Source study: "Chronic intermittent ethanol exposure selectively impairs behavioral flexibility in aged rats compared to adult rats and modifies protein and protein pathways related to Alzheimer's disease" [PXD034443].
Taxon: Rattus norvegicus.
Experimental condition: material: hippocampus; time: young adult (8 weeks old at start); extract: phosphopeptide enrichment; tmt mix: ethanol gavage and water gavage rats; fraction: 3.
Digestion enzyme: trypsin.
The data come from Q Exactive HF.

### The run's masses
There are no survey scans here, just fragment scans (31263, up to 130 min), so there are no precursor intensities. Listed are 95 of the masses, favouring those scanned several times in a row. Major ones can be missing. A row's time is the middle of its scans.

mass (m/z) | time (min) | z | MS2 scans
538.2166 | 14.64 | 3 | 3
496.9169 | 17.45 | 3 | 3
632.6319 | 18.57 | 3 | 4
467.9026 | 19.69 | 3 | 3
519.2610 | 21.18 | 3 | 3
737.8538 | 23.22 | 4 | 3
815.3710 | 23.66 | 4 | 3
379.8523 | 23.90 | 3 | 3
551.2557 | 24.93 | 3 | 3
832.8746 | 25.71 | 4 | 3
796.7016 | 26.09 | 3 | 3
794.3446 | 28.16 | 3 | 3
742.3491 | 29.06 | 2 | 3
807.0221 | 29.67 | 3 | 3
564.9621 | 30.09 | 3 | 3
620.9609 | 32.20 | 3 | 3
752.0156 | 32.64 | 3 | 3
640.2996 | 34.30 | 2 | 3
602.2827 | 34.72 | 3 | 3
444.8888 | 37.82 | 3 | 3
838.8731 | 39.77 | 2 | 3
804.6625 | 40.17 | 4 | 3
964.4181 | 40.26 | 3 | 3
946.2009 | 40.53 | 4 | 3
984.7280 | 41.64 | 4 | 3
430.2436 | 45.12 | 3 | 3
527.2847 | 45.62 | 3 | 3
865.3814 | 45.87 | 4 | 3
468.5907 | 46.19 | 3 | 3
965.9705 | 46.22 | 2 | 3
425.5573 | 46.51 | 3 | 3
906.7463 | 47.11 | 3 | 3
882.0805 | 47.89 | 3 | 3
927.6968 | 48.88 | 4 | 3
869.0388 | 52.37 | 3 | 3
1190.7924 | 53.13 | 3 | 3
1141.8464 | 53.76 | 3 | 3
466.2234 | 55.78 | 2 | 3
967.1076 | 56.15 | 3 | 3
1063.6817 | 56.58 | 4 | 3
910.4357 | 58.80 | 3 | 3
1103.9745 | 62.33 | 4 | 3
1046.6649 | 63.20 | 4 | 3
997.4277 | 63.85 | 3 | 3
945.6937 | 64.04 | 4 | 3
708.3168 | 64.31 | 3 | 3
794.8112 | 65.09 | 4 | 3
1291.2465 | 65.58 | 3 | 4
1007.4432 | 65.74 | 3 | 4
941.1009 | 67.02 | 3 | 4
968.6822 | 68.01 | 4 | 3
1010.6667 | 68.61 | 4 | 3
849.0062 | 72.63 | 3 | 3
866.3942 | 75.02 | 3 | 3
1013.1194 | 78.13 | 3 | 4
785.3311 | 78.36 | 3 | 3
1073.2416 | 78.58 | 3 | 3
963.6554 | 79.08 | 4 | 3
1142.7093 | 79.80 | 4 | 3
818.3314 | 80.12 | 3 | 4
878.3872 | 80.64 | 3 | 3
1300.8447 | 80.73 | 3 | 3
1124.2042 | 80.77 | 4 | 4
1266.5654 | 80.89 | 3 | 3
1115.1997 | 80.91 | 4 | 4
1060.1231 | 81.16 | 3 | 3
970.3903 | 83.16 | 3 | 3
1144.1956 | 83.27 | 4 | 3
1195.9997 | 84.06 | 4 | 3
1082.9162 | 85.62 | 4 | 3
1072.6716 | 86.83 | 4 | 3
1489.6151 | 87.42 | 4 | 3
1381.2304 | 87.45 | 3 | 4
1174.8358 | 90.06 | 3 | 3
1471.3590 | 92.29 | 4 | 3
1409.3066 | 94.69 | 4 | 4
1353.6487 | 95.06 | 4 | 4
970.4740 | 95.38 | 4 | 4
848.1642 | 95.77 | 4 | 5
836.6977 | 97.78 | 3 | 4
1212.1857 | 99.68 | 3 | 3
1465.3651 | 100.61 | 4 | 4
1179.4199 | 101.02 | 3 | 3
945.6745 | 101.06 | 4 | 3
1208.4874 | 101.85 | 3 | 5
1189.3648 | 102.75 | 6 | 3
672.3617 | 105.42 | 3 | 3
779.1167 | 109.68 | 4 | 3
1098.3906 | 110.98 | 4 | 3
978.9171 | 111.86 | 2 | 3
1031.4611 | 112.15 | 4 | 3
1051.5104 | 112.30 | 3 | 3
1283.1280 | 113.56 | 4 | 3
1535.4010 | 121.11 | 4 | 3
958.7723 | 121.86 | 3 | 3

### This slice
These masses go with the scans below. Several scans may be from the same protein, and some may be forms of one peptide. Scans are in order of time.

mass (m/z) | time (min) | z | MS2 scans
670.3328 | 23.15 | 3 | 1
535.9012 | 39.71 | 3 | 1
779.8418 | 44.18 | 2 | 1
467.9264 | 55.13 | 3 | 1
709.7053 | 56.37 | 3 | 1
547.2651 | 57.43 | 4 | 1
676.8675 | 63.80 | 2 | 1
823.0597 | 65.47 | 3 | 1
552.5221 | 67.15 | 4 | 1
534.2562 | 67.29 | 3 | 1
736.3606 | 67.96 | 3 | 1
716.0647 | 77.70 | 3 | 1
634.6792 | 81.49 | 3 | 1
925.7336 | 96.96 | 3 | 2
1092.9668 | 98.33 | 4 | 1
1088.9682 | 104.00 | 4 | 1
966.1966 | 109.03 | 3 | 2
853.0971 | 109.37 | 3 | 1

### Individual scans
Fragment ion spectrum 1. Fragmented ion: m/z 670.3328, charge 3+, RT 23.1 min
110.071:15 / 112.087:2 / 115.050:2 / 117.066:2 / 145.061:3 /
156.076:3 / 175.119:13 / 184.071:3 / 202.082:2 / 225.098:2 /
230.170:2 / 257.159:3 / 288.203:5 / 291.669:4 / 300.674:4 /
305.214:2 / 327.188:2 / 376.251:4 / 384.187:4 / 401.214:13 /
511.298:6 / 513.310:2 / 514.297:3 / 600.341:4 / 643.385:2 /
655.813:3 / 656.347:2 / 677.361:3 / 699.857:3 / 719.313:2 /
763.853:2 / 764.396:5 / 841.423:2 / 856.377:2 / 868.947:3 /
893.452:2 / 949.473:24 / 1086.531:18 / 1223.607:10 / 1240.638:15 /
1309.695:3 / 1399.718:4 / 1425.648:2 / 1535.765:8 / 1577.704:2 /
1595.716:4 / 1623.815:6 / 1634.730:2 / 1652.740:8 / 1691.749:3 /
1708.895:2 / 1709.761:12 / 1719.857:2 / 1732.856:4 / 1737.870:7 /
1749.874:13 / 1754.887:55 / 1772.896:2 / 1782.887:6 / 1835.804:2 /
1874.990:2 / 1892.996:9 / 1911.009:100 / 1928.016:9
Assignment: [TMTpro]-AHSAPGSGTSSRPGS[Phospho]IR 0.65; [TMTpro]-AHSAPGSGTSS[Phospho]RPGSIR 0.10; [TMTpro]-AHSAPGSGTS[Phospho]SRPGSIR 0.05; anything else 0.20
Peak labels (best match):
m/z 110.071: imm. H
m/z 112.087: imm. R-NH3
m/z 175.119: y1
m/z 184.071: internal-GSG-H2O
m/z 202.082: internal-GSG
m/z 257.159: b2²⁺
m/z 288.203: y2
m/z 291.669: b3-H2O²⁺
m/z 300.674: b3²⁺
m/z 305.214: whole tag
m/z 327.188: b4-H2O²⁺
m/z 376.251: b1
m/z 511.298: y5-H3PO4
m/z 513.310: b2
m/z 600.341: b3
m/z 656.347: y14-H3PO4²⁺
m/z 699.857: y15-H3PO4²⁺
m/z 868.947: b16-H3PO4²⁺
m/z 1240.638: y13-H3PO4
m/z 1535.765: y16-H3PO4
m/z 1623.815: b15-H3PO4

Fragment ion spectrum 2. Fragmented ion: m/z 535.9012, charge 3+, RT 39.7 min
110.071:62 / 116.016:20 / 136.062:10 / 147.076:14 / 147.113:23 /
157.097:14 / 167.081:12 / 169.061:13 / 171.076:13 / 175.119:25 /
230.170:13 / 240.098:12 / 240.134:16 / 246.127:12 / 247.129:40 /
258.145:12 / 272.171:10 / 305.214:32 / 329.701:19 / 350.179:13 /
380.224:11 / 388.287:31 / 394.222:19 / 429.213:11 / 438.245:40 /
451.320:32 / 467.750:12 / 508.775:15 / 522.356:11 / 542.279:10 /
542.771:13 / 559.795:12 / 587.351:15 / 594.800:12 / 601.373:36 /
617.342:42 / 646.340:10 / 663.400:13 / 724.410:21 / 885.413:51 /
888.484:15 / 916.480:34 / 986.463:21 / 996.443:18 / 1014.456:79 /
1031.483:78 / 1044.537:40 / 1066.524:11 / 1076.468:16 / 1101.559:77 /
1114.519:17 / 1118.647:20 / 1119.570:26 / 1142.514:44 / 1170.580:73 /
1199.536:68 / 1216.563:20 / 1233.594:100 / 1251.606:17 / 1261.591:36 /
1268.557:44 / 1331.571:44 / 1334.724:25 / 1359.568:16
Assignment: [TMTpro]-RAS[Phospho]GEEQGC[Carbamidomethyl]LD 0.99
Peak labels:
m/z 247.129: y2
m/z 305.214: whole tag
m/z 329.701: b4-H3PO4²⁺
m/z 350.179: b3²⁺
m/z 394.222: b5-H3PO4²⁺
m/z 601.373: b3-H3PO4
m/z 885.413: b5
m/z 916.480: b6-H3PO4
m/z 986.463: a6
m/z 996.443: b6-H2O
m/z 1014.456: b6
m/z 1044.537: b7-H3PO4
m/z 1101.559: b8-H3PO4
m/z 1114.519: a7
m/z 1142.514: b7
m/z 1199.536: b8
m/z 1261.591: b9-H3PO4
m/z 1331.571: a9
m/z 1359.568: b9

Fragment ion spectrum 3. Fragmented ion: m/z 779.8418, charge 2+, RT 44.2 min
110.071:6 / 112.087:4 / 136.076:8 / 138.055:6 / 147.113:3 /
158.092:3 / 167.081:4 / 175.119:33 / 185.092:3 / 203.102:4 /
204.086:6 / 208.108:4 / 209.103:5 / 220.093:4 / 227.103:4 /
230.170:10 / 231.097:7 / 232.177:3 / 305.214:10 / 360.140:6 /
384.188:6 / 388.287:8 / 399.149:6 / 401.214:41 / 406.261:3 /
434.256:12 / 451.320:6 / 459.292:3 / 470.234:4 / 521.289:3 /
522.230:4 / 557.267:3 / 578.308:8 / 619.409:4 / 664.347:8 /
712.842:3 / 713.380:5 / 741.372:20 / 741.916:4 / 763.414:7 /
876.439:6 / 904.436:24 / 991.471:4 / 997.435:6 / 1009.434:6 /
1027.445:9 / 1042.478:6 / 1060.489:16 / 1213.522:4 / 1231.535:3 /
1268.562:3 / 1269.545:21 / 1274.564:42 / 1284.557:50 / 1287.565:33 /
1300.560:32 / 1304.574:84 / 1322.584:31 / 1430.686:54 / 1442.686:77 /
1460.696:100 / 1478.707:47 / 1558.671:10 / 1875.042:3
Assignment: [TMTpro]-ESGYYSS[Phospho]PER 0.99
Peak labels:
m/z 112.087: imm. R-NH3
m/z 136.076: imm. Y
m/z 158.092: y1-NH3
m/z 175.119: y1
m/z 305.214: whole tag
m/z 384.188: y3-NH3
m/z 401.214: y3
m/z 406.261: a1
m/z 434.256: b1
m/z 470.234: y4-H3PO4
m/z 521.289: b2
m/z 557.267: y5-H3PO4
m/z 578.308: b3
m/z 713.380: a4
m/z 741.372: b4
m/z 876.439: a5
m/z 904.436: b5
m/z 991.471: b6
m/z 1027.445: y9-H3PO4
m/z 1060.489: b7-H3PO4
m/z 1558.671: precursor

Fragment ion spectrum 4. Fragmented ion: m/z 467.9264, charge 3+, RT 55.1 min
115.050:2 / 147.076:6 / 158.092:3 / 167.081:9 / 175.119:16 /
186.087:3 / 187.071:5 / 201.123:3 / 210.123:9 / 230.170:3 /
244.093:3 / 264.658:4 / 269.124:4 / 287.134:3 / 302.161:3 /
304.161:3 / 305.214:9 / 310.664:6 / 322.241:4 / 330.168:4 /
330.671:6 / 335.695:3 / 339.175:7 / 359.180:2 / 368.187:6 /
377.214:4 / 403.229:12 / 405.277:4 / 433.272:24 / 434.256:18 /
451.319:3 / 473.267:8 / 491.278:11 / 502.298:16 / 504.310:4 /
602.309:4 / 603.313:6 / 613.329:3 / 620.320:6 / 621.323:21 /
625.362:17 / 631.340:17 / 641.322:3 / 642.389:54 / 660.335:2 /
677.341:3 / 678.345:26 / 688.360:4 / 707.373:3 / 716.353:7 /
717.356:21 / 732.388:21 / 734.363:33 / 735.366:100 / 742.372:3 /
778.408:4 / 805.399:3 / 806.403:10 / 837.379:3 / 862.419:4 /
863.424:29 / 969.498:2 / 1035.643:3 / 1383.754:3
Assignment: [TMTpro]-QAS[Dehydrated]PTEVVER 0.85; anything else 0.15
Peak labels:
m/z 158.092: y1-NH3
m/z 175.119: y1
m/z 287.134: y2-NH3
m/z 304.161: y2
m/z 305.214: whole tag
m/z 403.229: y3
m/z 405.277: a1
m/z 433.272: b1
m/z 502.298: y4
m/z 504.310: b2
m/z 613.329: y5-H2O
m/z 631.340: y5
m/z 732.388: y6
m/z 969.498: y9

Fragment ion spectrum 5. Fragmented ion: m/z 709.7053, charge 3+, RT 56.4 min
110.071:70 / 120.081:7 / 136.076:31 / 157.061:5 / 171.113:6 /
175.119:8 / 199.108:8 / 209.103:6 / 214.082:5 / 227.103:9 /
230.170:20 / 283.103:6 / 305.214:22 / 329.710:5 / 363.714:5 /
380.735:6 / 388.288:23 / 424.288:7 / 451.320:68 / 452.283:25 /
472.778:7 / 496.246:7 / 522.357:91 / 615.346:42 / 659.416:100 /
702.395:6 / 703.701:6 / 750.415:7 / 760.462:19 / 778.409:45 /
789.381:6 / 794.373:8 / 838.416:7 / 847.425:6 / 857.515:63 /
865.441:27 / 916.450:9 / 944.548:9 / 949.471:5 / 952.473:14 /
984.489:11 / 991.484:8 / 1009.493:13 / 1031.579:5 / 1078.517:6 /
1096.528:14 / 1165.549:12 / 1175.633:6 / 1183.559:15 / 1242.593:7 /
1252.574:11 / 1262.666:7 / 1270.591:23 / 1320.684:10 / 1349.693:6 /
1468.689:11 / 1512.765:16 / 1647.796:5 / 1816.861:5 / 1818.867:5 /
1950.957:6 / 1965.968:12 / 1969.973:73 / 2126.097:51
Assignment: [TMTpro]-FYYSSGSSSPTHAK[TMTpro] 0.99
Peak labels:
m/z 110.071: imm. H
m/z 120.081: imm. F
m/z 136.076: imm. Y
m/z 171.113: internal-PT-CO
m/z 199.108: internal-PT
m/z 209.103: internal-HA
m/z 305.214: whole tag
m/z 380.735: y4²⁺
m/z 424.288: a1
m/z 451.320: y1
m/z 452.283: b1
m/z 472.778: y6²⁺
m/z 522.357: y2
m/z 615.346: b2
m/z 659.416: y3
m/z 703.701: precursor-H2O³⁺
m/z 750.415: a3
m/z 760.462: y4
m/z 778.409: b3
m/z 794.373: b12-H2O²⁺
m/z 838.416: y13²⁺
m/z 847.425: b4-H2O
m/z 857.515: y5
m/z 865.441: b4
m/z 944.548: y6
m/z 952.473: b5
m/z 991.484: b6-H2O
m/z 1009.493: b6
m/z 1031.579: y7
m/z 1078.517: b7-H2O
m/z 1096.528: b7
m/z 1165.549: b8-H2O
m/z 1175.633: y9
m/z 1183.559: b8
m/z 1242.593: a9
m/z 1252.574: b9-H2O
m/z 1262.666: y10
m/z 1270.591: b9
m/z 1349.693: y11
m/z 1468.689: b11
m/z 1512.765: y12

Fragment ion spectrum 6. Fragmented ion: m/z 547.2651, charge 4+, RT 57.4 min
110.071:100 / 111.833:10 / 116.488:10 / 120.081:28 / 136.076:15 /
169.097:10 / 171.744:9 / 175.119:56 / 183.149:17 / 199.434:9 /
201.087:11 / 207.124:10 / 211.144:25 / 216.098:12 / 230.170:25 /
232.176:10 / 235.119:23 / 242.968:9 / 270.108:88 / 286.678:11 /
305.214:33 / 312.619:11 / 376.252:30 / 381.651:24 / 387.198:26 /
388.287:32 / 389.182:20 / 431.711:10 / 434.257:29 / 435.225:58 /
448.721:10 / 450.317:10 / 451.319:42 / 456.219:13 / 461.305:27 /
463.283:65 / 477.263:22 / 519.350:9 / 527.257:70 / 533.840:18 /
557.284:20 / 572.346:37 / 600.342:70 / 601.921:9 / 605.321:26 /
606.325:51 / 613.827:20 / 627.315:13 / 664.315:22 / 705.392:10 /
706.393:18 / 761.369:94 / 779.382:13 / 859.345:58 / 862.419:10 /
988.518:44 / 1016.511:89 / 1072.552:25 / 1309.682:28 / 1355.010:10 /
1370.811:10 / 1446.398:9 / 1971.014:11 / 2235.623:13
Assignment: [TMTpro]-ASHPGDFPLTPHAS[Phospho]PDR 0.99
Peak labels:
m/z 110.071: imm. H
m/z 120.081: imm. F
m/z 175.119: y1
m/z 183.149: internal-PL-CO
m/z 207.124: internal-HP-CO
m/z 211.144: internal-PL
m/z 235.119: internal-HP
m/z 270.108: internal-PGD
m/z 305.214: whole tag
m/z 376.252: b1
m/z 381.651: y6²⁺
m/z 387.198: y3
m/z 431.711: y8-H3PO4²⁺
m/z 435.225: b6²⁺
m/z 456.219: y4-H3PO4
m/z 463.283: b2
m/z 527.257: y5-H3PO4
m/z 557.284: b8²⁺
m/z 572.346: a3
m/z 600.342: b3
m/z 613.827: b9²⁺
m/z 627.315: internal-PGDFPL
m/z 664.315: y6-H3PO4
m/z 761.369: y7-H3PO4
m/z 859.345: y7
m/z 862.419: y8-H3PO4
m/z 988.518: a7
m/z 1016.511: b7
m/z 1072.552: y10-H3PO4
m/z 1309.682: b10-H2O

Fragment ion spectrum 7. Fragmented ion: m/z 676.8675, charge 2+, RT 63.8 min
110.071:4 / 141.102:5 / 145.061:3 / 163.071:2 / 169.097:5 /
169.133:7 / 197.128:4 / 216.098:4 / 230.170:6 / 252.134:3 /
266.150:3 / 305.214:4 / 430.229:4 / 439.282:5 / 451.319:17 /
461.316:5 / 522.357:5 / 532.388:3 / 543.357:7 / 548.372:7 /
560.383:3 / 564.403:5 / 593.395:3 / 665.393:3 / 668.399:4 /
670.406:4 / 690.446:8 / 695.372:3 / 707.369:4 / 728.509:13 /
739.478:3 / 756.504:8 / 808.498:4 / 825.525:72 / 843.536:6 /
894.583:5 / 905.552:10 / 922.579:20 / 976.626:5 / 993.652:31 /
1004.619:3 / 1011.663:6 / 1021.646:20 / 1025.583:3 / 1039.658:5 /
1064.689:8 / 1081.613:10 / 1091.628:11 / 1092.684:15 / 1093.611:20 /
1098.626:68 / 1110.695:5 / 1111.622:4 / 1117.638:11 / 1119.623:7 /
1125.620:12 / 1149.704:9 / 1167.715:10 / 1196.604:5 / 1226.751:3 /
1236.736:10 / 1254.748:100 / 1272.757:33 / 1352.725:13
Assignment: [TMTpro]-RVPVS[Phospho]PVAGS 0.95
Peak labels:
m/z 145.061: y2-H2O
m/z 163.071: y2
m/z 216.098: y3-H2O
m/z 305.214: whole tag
m/z 430.229: y5
m/z 461.316: b1
m/z 532.388: a2
m/z 543.357: b2-NH3
m/z 560.383: b2
m/z 695.372: y8-H3PO4
m/z 728.509: a4
m/z 739.478: b4-NH3
m/z 756.504: b4
m/z 825.525: b5-H3PO4
m/z 922.579: b6-H3PO4
m/z 1021.646: b7-H3PO4
m/z 1091.628: a7
m/z 1092.684: b8-H3PO4
m/z 1119.623: b7
m/z 1149.704: b9-H3PO4
m/z 1352.725: precursor

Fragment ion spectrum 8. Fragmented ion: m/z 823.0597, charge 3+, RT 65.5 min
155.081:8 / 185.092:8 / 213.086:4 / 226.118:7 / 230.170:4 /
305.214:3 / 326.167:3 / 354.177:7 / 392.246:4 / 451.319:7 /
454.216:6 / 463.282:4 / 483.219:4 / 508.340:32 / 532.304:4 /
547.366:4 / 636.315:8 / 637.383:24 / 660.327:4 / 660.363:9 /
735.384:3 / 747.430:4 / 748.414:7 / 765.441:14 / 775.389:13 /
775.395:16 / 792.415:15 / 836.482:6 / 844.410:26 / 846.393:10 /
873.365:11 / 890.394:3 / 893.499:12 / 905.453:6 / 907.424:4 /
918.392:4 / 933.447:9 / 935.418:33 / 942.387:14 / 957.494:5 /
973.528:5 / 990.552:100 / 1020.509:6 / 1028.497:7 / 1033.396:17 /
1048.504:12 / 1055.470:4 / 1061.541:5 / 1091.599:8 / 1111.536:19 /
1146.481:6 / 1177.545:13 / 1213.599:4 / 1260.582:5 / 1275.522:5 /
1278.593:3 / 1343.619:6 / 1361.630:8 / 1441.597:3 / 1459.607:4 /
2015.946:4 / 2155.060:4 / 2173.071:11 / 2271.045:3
Assignment: [TMTpro]-SAS[Phospho]QDC[Carbamidomethyl]IETTPGAQEGK[TMTpro] 0.99
Peak labels:
m/z 155.081: internal-PG
m/z 226.118: internal-PGA
m/z 305.214: whole tag
m/z 354.177: internal-PGAQ
m/z 392.246: b1
m/z 451.319: y1
m/z 463.282: b2
m/z 483.219: internal-PGAQE
m/z 508.340: y2
m/z 532.304: b3-H3PO4
m/z 637.383: y3
m/z 660.363: b4-H3PO4
m/z 747.430: y4-H2O
m/z 748.414: y4-NH3
m/z 765.441: y4
m/z 775.389: b5-H3PO4
m/z 836.482: y5
m/z 873.365: b5
m/z 893.499: y6
m/z 935.418: b6-H3PO4
m/z 973.528: y7-NH3
m/z 990.552: y7
m/z 1033.396: b6
m/z 1048.504: b7-H3PO4
m/z 1091.599: y8
m/z 1146.481: b7
m/z 1177.545: b8-H3PO4
m/z 1275.522: b8
m/z 1278.593: b9-H3PO4
m/z 1459.607: b10-H2O

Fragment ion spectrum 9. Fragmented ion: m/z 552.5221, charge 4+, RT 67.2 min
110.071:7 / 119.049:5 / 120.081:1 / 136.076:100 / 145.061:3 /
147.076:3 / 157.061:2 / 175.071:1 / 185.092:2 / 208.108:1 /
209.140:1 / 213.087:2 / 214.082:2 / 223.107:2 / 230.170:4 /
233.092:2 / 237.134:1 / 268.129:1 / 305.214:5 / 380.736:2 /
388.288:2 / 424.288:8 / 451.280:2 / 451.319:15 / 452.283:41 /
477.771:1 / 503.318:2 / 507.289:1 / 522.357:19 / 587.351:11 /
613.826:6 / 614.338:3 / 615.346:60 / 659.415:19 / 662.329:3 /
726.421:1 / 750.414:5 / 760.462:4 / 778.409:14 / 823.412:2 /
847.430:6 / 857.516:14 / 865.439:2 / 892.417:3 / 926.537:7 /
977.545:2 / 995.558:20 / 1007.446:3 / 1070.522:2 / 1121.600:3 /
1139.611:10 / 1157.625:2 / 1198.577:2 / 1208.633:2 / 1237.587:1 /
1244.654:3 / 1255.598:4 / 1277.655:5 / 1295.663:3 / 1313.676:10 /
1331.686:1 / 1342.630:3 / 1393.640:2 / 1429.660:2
Relative to scan 5, the neutral mass is about 79.97 Da heavier. Shared peaks include scan 5's b3, b4, y1, y2, y3, y4, y4²⁺ and y5. Moved by the same mass: scan 5's y9 to 1255.598, y10 to 1342.630, y11 to 1429.660.
Assignment: [TMTpro]-FYYSSGSSS[Phospho]PTHAK[TMTpro] 0.90; [TMTpro]-FYYSSGSS[Phospho]SPTHAK[TMTpro] 0.05
Peak labels (best match):
m/z 110.071: imm. H
m/z 120.081: imm. F
m/z 136.076: imm. Y
m/z 145.061: internal-SG
m/z 147.076: internal-SS-CO
m/z 157.061: internal-SS-H2O
m/z 175.071: internal-SS
m/z 305.214: whole tag
m/z 380.736: y4²⁺
m/z 424.288: a1
m/z 451.319: y1
m/z 452.283: b1
m/z 507.289: y7-H3PO4²⁺
m/z 522.357: y2
m/z 587.351: a2
m/z 615.346: b2
m/z 659.415: y3
m/z 750.414: a3
m/z 760.462: y4
m/z 778.409: b3
m/z 847.430: b4-H2O
m/z 857.516: y5
m/z 865.439: b4
m/z 926.537: y6-H3PO4
m/z 1157.625: y9-H3PO4
m/z 1198.577: y8
m/z 1237.587: y9-H2O
m/z 1244.654: y10-H3PO4
m/z 1255.598: y9
m/z 1331.686: y11-H3PO4
m/z 1342.630: y10
m/z 1429.660: y11

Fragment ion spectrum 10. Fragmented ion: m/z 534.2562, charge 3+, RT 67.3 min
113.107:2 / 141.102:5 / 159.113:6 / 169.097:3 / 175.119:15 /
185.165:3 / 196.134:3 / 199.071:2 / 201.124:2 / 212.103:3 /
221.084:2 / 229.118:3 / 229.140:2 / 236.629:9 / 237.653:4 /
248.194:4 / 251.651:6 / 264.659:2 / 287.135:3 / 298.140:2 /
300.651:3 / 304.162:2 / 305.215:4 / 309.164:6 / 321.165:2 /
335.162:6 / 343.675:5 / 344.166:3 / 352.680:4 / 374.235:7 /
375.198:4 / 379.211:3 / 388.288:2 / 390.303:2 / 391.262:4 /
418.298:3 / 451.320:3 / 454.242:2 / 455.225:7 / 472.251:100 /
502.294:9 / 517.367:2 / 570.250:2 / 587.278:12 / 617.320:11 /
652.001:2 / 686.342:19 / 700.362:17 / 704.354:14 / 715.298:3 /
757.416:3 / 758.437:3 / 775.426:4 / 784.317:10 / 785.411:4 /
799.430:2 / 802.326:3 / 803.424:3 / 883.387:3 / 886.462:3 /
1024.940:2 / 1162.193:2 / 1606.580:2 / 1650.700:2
Assignment: [TMTpro]-S[Phospho]QDSVLDPAER 0.99
Peak labels:
m/z 141.102: internal-PA-CO
m/z 169.097: internal-PA
m/z 175.119: y1
m/z 201.124: internal-LD-CO
m/z 229.118: internal-LD
m/z 236.629: y4²⁺
m/z 287.135: y2-NH3
m/z 298.140: internal-PAE
m/z 304.162: y2
m/z 305.215: whole tag
m/z 375.198: y3
m/z 454.242: y4-H2O
m/z 455.225: y4-NH3
m/z 472.251: y4
m/z 502.294: b2-H3PO4
m/z 570.250: y5-NH3
m/z 587.278: y5
m/z 617.320: b3-H3PO4
m/z 700.362: y6
m/z 704.354: b4-H3PO4
m/z 715.298: b3
m/z 784.317: b4-H2O
m/z 799.430: y7
m/z 802.326: b4
m/z 803.424: b5-H3PO4
m/z 883.387: b5-H2O
m/z 886.462: y8

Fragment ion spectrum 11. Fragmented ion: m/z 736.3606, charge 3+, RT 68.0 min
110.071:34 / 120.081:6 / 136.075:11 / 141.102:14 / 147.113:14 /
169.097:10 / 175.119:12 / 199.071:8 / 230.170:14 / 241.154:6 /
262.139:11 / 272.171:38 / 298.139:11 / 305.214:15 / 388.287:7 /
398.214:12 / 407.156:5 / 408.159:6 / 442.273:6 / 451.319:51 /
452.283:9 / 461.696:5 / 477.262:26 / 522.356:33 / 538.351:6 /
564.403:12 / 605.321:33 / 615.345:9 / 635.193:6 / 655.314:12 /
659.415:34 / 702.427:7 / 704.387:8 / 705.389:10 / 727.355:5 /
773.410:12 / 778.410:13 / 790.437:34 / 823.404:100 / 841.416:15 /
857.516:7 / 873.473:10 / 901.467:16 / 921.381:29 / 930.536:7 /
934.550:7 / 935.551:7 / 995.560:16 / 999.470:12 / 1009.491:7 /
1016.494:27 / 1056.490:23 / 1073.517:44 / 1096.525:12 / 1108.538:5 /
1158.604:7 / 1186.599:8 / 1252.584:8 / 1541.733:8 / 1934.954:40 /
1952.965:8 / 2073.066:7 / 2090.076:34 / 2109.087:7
Same neutral mass as scan 9, at another charge. Recurring here: that scan's b1, b2, b3, y1, y2, y3 and y5.
Assignment: [TMTpro]-FYYSSGSSS[Phospho]PTHAK[TMTpro] 0.75; [TMTpro]-FYYSSGSS[Phospho]SPTHAK[TMTpro] 0.20
Peak labels (best match):
m/z 110.071: imm. H
m/z 120.081: imm. F
m/z 136.075: imm. Y
m/z 305.214: whole tag
m/z 451.319: y1
m/z 452.283: b1
m/z 522.356: y2
m/z 615.345: b2
m/z 659.415: y3
m/z 778.410: b3
m/z 857.516: y5
m/z 1009.491: b6
m/z 1096.525: b7
m/z 1252.584: b9-H3PO4

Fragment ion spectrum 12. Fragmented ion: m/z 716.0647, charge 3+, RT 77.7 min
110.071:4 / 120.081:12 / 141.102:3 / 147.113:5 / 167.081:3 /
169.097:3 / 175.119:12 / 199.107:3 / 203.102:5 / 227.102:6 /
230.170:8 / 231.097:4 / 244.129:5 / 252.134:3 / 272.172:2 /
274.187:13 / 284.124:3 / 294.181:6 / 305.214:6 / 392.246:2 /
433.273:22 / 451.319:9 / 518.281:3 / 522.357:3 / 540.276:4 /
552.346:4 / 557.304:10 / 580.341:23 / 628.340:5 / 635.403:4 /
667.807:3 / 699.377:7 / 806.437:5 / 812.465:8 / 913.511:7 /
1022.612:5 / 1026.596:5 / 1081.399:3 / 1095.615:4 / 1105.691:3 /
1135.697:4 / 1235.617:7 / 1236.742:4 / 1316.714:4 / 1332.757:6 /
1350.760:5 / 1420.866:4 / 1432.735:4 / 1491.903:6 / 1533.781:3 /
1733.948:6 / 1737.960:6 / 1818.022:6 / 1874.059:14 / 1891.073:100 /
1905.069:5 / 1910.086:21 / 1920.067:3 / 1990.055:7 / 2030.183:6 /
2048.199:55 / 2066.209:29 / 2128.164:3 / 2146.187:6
Assignment: [TMTpro]-SEK[TMTpro]S[Phospho]LTLAAPGEVR 0.98
Peak labels:
m/z 175.119: y1
m/z 274.187: y2
m/z 284.124: internal-PGE
m/z 305.214: whole tag
m/z 392.246: b1
m/z 540.276: y5-NH3
m/z 557.304: y5
m/z 628.340: y6
m/z 699.377: y7
m/z 812.465: y8
m/z 913.511: y9
m/z 1022.612: b4-H3PO4
m/z 1026.596: y10
m/z 1095.615: y11-H3PO4
m/z 1135.697: b5-H3PO4
m/z 1236.742: b6-H3PO4
m/z 1316.714: b6-H2O
m/z 1420.866: b8-H3PO4
m/z 1491.903: b9-H3PO4
m/z 2146.187: precursor

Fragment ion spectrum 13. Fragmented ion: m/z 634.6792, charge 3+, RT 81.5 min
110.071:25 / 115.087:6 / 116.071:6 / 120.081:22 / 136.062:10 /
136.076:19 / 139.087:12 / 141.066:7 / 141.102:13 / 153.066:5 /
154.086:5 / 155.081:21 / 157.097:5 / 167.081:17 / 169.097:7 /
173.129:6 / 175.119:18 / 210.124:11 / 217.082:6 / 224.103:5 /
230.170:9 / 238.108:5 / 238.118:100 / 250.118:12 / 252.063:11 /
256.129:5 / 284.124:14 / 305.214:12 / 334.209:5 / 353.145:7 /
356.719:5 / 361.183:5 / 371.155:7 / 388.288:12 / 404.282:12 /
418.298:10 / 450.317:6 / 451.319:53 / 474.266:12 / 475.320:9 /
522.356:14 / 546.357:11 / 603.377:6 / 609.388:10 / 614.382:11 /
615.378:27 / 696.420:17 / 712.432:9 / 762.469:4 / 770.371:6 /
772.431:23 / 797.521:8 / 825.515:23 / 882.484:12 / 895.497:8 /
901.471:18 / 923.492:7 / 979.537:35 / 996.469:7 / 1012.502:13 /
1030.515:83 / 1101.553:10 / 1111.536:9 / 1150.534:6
Assignment: [TMTpro]-LQS[Phospho]PLPGESSAK[TMTpro] 0.99
Peak labels:
m/z 284.124: internal-PGE
m/z 305.214: whole tag
m/z 371.155: internal-PGES
m/z 418.298: b1
m/z 451.319: y1
m/z 522.356: y2
m/z 546.357: b2
m/z 609.388: y3
m/z 615.378: b3-H3PO4
m/z 696.420: y4
m/z 712.432: b4-H3PO4
m/z 825.515: b5-H3PO4
m/z 882.484: y6
m/z 895.497: a5
m/z 923.492: b5
m/z 979.537: y7

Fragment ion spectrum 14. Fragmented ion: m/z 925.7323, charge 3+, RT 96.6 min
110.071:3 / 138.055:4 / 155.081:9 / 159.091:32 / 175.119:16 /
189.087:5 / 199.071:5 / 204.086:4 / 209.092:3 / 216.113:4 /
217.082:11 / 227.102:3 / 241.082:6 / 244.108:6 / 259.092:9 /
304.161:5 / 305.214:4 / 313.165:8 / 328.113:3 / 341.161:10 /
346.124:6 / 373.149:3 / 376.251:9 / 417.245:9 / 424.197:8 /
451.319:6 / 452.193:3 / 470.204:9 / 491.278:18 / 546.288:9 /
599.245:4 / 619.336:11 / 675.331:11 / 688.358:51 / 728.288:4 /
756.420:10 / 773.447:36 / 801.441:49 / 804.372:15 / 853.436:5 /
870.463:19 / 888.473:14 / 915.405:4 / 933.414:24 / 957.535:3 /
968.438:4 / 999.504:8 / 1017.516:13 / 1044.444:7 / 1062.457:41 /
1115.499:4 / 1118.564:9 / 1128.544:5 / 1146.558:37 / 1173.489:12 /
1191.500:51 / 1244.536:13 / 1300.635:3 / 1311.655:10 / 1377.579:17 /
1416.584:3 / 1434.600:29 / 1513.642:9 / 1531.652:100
Assignment: [TMTpro]-ADQS[Phospho]ISEEPGWEEEEEELER 0.98
Peak labels:
m/z 155.081: internal-PG
m/z 159.091: imm. W
m/z 175.119: y1
m/z 189.087: internal-SE-CO
m/z 199.071: internal-SE-H2O
m/z 209.092: internal-EP-H2O
m/z 216.113: internal-GW-CO
m/z 217.082: internal-SE
m/z 227.102: internal-EP
m/z 241.082: internal-EE-H2O
m/z 244.108: internal-GW
m/z 259.092: internal-EE
m/z 304.161: y2
m/z 305.214: whole tag
m/z 328.113: internal-SEE-H2O
m/z 341.161: internal-PGW
m/z 346.124: internal-SEE
m/z 373.149: internal-GWE
m/z 376.251: b1
m/z 417.245: y3
m/z 470.204: internal-EPGW
m/z 491.278: b2
m/z 546.288: y4
m/z 599.245: internal-PGWEE
m/z 619.336: b3
m/z 675.331: y5
m/z 688.358: b4-H3PO4
m/z 728.288: internal-PGWEEE
m/z 801.441: b5-H3PO4
m/z 804.372: y6
m/z 888.473: b6-H3PO4
m/z 915.405: y7-H2O
m/z 933.414: y7
m/z 968.438: b6-H2O
m/z 1017.516: b7-H3PO4
m/z 1044.444: y8-H2O
m/z 1062.457: y8
m/z 1115.499: b7
m/z 1146.558: b8-H3PO4
m/z 1173.489: y9-H2O
m/z 1191.500: y9
m/z 1244.536: b8
m/z 1300.635: b10-H3PO4
m/z 1377.579: y10
m/z 1416.584: y11-H2O
m/z 1434.600: y11
m/z 1513.642: y12-H2O
m/z 1531.652: y12

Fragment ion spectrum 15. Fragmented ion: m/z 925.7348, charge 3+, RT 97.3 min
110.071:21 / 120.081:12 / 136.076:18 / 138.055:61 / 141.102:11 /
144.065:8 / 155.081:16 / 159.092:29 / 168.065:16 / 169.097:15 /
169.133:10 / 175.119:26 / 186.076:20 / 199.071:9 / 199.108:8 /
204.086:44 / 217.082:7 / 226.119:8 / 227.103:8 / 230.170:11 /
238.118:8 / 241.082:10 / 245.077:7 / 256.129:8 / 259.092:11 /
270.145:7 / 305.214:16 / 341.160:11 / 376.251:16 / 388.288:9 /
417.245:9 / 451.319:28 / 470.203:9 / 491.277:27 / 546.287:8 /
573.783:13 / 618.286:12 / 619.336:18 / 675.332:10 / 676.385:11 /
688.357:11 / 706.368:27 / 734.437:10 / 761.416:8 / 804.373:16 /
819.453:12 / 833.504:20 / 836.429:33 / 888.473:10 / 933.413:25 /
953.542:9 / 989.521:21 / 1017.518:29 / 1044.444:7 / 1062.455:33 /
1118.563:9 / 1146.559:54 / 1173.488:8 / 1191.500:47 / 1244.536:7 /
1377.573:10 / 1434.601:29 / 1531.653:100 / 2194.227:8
Same precursor as scan 14. A modification may sit on another residue here, which would move the fragments between the two sites. Recurring here: scan 14's y5, y6, y7, y8, y9, y10, y11 and y12.
Assignment: [TMTpro]-ADQSIS[Phospho]EEPGWEEEEEELER 0.99
Peak labels:
m/z 155.081: internal-PG
m/z 159.092: imm. W
m/z 175.119: y1
m/z 199.108: internal-EP-CO
m/z 227.103: internal-EP
m/z 241.082: internal-EE-H2O
m/z 259.092: internal-EE
m/z 305.214: whole tag
m/z 341.160: internal-PGW
m/z 376.251: b1
m/z 417.245: y3
m/z 470.203: internal-EPGW
m/z 491.277: b2
m/z 546.287: y4
m/z 619.336: b3
m/z 675.332: y5
m/z 688.357: b4-H2O
m/z 706.368: b4
m/z 804.373: y6
m/z 819.453: b5
m/z 888.473: b6-H3PO4
m/z 933.413: y7
m/z 1017.518: b7-H3PO4
m/z 1044.444: y8-H2O
m/z 1062.455: y8
m/z 1146.559: b8-H3PO4
m/z 1173.488: y9-H2O
m/z 1191.500: y9
m/z 1244.536: b8
m/z 1377.573: y10
m/z 1434.601: y11
m/z 1531.653: y12

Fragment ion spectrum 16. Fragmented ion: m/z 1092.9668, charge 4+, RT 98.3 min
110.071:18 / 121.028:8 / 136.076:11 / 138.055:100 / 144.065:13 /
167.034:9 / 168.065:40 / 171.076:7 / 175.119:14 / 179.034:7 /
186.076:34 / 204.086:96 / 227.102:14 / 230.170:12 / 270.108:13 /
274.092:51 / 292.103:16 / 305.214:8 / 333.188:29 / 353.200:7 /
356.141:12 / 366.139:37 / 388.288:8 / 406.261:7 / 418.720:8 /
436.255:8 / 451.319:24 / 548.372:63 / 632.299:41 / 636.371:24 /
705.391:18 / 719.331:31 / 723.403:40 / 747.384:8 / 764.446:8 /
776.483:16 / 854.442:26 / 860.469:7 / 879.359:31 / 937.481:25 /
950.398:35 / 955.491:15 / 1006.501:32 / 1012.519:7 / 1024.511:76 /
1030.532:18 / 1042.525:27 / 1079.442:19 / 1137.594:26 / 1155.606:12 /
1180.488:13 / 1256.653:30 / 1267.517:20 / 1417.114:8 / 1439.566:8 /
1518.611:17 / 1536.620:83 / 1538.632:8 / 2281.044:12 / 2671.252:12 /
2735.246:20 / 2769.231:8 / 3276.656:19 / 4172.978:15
Assignment: [TMTpro]-MSLSMTSITSASEAS[Phospho]PEHM[Oxidation]PELDPGDSTEAC[Carbamidomethyl]SPSDTGR 0.65; [TMTpro]-MSLSMTSITSAS[Phospho]EASPEHM[Oxidation]PELDPGDSTEAC[Carbamidomethyl]SPSDTGR 0.15; [TMTpro]-MSLSMTSITS[Phospho]ASEASPEHM[Oxidation]PELDPGDSTEAC[Carbamidomethyl]SPSDTGR 0.15
Peak labels (best match):
m/z 110.071: imm. H
m/z 175.119: y1
m/z 227.102: internal-PE
m/z 270.108: internal-DPG
m/z 305.214: whole tag
m/z 333.188: y3
m/z 436.255: b1
m/z 632.299: y6
m/z 636.371: b3
m/z 705.391: b4-H2O
m/z 719.331: y7
m/z 723.403: b4
m/z 854.442: b5
m/z 879.359: y8
m/z 937.481: b6-H2O
m/z 950.398: y9
m/z 955.491: b6
m/z 1024.511: b7-H2O
m/z 1042.525: b7
m/z 1079.442: y10
m/z 1137.594: b8-H2O
m/z 1155.606: b8
m/z 1180.488: y11
m/z 1256.653: b9
m/z 1267.517: y12
m/z 1417.114: b23²⁺
m/z 1439.566: y14
m/z 1518.611: y15-H2O
m/z 1536.620: y15
m/z 2281.044: b19-H3PO4
m/z 2735.246: b23-H3PO4
m/z 2769.231: b23-CH4SO

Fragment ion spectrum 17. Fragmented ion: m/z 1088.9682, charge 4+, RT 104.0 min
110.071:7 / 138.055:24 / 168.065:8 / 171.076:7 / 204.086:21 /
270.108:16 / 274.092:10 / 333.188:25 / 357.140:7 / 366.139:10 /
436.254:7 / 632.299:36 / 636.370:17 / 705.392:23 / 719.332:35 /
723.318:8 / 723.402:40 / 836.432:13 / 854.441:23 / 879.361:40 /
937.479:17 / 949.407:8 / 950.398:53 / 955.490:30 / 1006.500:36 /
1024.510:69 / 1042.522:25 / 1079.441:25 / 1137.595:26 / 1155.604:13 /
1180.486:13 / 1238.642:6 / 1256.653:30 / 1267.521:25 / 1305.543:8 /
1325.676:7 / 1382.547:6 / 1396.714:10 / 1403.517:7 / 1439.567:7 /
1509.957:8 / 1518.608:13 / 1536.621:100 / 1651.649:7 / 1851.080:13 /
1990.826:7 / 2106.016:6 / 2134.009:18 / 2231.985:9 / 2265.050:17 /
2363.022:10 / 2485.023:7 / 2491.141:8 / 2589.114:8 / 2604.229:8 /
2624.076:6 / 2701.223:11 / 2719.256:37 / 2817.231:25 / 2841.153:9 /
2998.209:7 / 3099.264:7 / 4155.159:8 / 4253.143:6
Assignment: [TMTpro]-MSLSMTSITSASEAS[Phospho]PEHMPELDPGDSTEAC[Carbamidomethyl]SPSDTGR 0.70; [TMTpro]-MSLSMTSITSAS[Phospho]EASPEHMPELDPGDSTEAC[Carbamidomethyl]SPSDTGR 0.15; [TMTpro]-MSLSMTSITS[Phospho]ASEASPEHMPELDPGDSTEAC[Carbamidomethyl]SPSDTGR 0.10
Peak labels (best match):
m/z 110.071: imm. H
m/z 270.108: internal-DPG
m/z 333.188: y3
m/z 357.140: internal-PGDS
m/z 436.254: b1
m/z 632.299: y6
m/z 636.370: b3
m/z 705.392: b4-H2O
m/z 719.332: y7
m/z 723.402: b4
m/z 836.432: b5-H2O
m/z 854.441: b5
m/z 879.361: y8
m/z 937.479: b6-H2O
m/z 950.398: y9
m/z 955.490: b6
m/z 1024.510: b7-H2O
m/z 1042.522: b7
m/z 1079.441: y10
m/z 1137.595: b8-H2O
m/z 1155.604: b8
m/z 1180.486: y11
m/z 1238.642: b9-H2O
m/z 1256.653: b9
m/z 1267.521: y12
m/z 1325.676: b10-H2O
m/z 1382.547: y13
m/z 1396.714: b11-H2O
m/z 1439.567: y14
m/z 1518.608: y15-H2O
m/z 1536.621: y15
m/z 1651.649: y16
m/z 1990.826: y19
m/z 2134.009: b18-H3PO4
m/z 2231.985: b18
m/z 2265.050: b19-H3PO4
m/z 2363.022: b19
m/z 2485.023: y23
m/z 2491.141: b21-H3PO4
m/z 2589.114: b21
m/z 2604.229: b22-H3PO4
m/z 2719.256: b23-H3PO4
m/z 2817.231: b23
m/z 2841.153: y27-H3PO4

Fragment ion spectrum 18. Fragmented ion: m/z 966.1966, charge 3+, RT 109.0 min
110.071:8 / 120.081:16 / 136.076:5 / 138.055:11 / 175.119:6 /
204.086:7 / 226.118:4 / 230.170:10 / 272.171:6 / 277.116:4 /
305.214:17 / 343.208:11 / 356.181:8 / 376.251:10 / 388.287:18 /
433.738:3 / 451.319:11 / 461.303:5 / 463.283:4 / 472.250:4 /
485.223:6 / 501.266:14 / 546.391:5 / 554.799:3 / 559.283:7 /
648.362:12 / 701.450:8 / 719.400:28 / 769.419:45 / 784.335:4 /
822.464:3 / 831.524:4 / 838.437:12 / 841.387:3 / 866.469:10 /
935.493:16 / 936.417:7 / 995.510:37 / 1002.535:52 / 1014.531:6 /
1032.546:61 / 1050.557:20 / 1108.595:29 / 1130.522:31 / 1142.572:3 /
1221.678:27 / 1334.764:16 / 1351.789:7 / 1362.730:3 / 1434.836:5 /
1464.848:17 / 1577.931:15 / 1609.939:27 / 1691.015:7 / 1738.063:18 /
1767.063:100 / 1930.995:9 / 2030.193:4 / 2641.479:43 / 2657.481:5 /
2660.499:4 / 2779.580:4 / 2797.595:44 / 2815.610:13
Assignment: [TMTpro]-ASGQAFELILK[TMTpro]PPS[Phospho]PISEAPR 0.99
Peak labels:
m/z 120.081: imm. F
m/z 175.119: y1
m/z 272.171: y2
m/z 277.116: internal-FE
m/z 305.214: whole tag
m/z 343.208: y3
m/z 376.251: b1
m/z 463.283: b2
m/z 472.250: y4
m/z 546.391: internal-LK[TMTpro]
m/z 559.283: y5
m/z 648.362: b4
m/z 719.400: b5
m/z 769.419: y7
m/z 838.437: y8-H3PO4
m/z 866.469: b6
m/z 935.493: y9-H3PO4
m/z 936.417: y8
m/z 995.510: b7
m/z 1032.546: y10-H3PO4
m/z 1108.595: b8
m/z 1130.522: y10
m/z 1221.678: b9
m/z 1334.764: b10
m/z 1464.848: y11-H3PO4
m/z 1577.931: y12-H3PO4
m/z 1691.015: y13-H3PO4
m/z 1767.063: b11
m/z 2030.193: b14-H3PO4

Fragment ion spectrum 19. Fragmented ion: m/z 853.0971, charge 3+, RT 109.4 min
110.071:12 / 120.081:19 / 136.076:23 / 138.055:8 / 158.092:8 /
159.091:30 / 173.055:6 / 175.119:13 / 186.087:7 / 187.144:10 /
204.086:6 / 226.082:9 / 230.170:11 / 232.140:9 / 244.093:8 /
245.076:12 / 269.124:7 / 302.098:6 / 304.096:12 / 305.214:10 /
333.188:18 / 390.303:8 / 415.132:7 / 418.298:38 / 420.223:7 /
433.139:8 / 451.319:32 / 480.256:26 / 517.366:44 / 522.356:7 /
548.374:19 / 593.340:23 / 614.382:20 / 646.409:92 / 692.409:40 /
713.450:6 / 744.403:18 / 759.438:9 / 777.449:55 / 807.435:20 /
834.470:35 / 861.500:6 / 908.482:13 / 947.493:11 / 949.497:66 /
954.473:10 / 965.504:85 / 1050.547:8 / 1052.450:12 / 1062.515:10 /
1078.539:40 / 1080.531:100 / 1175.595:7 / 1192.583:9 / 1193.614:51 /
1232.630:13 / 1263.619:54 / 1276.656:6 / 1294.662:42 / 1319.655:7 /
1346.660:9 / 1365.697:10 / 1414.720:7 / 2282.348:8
Assignment: [TMTpro]-IVEMGDENATLDGTDVLFTGR 0.99
Peak labels:
m/z 120.081: imm. F
m/z 158.092: y1-NH3
m/z 173.055: internal-GD
m/z 175.119: y1
m/z 186.087: internal-NA
m/z 226.082: internal-EN-H2O
m/z 232.140: y2
m/z 244.093: internal-EN
m/z 245.076: internal-DE
m/z 302.098: internal-GDE
m/z 304.096: internal-MGD
m/z 305.214: whole tag
m/z 333.188: y3
m/z 390.303: a1
m/z 418.298: b1
m/z 433.139: internal-EMGD
m/z 480.256: y4
m/z 517.366: b2
m/z 593.340: y5
m/z 646.409: b3
m/z 692.409: y6
m/z 759.438: b4-H2O
m/z 777.449: b4
m/z 807.435: y7
m/z 834.470: b5
m/z 908.482: y8
m/z 947.493: y9-H2O
m/z 949.497: b6
m/z 965.504: y9
m/z 1050.547: a7
m/z 1062.515: y10-H2O
m/z 1078.539: b7
m/z 1080.531: y10
m/z 1175.595: y11-H2O
m/z 1192.583: b8
m/z 1193.614: y11
m/z 1263.619: b9
m/z 1276.656: y12-H2O
m/z 1294.662: y12
m/z 1346.660: b10-H2O
m/z 1365.697: y13

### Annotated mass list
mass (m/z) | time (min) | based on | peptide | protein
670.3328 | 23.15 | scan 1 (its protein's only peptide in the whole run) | [TMTpro]-AHSAPGSGTSSRPGS[Phospho]IR (site uncertain) | Kifc3 (rests on one peptide)
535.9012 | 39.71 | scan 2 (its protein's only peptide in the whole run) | [TMTpro]-RAS[Phospho]GEEQGC[Carbamidomethyl]LD | Purg (rests on one peptide)
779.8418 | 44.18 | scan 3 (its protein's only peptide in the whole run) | [TMTpro]-ESGYYSS[Phospho]PER | Nuak1 (rests on one peptide)
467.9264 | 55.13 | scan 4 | [TMTpro]-QAS[Dehydrated]PTEVVER | Pum2
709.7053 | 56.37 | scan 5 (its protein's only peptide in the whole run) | [TMTpro]-FYYSSGSSSPTHAK[TMTpro] | Cldn11 (rests on one peptide)
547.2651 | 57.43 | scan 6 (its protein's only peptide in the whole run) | [TMTpro]-ASHPGDFPLTPHAS[Phospho]PDR | Sema6b (rests on one peptide)
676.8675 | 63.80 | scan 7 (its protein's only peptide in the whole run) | [TMTpro]-RVPVS[Phospho]PVAGS | Rrp9 (rests on one peptide)
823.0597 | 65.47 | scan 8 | [TMTpro]-SAS[Phospho]QDC[Carbamidomethyl]IETTPGAQEGK[TMTpro] | Apba2
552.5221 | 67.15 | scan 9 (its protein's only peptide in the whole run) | [TMTpro]-FYYSSGSSS[Phospho]PTHAK[TMTpro] (site uncertain) | Cldn11 (rests on one peptide)
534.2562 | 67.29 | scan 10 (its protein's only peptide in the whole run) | [TMTpro]-S[Phospho]QDSVLDPAER | Macf1 (rests on one peptide)
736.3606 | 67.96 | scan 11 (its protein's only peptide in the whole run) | [TMTpro]-FYYSSGSSS[Phospho]PTHAK[TMTpro] (site uncertain) | Cldn11 (rests on one peptide)
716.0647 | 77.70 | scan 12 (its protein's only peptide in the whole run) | [TMTpro]-SEK[TMTpro]S[Phospho]LTLAAPGEVR | Kcna6 (rests on one peptide)
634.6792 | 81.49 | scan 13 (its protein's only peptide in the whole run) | [TMTpro]-LQS[Phospho]PLPGESSAK[TMTpro] | Rfx7 (rests on one peptide)
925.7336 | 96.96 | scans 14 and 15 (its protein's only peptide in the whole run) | [TMTpro]-ADQSIS[Phospho]EEPGWEEEEEELER | Bsdc1 (rests on one peptide)
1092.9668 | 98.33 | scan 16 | [TMTpro]-MSLSMTSITSASEAS[Phospho]PEHM[Oxidation]PELDPGDSTEAC[Carbamidomethyl]SPSDTGR (site uncertain) | Apba2
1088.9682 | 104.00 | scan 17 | [TMTpro]-MSLSMTSITSASEAS[Phospho]PEHMPELDPGDSTEAC[Carbamidomethyl]SPSDTGR (site uncertain) | Apba2
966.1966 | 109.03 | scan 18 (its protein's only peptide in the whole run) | [TMTpro]-ASGQAFELILK[TMTpro]PPS[Phospho]PISEAPR | Stmn2 (rests on one peptide)
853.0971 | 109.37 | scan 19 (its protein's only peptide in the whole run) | [TMTpro]-IVEMGDENATLDGTDVLFTGR | Ddah2 (rests on one peptide)

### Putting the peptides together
- Scans 8, 16 and 17: 2 peptides of Amyloid-beta A4 precursor protein-binding family A member 2 (Apba2, O35431). These scans cover residues 236-273 and 479-495 of its 750 residues.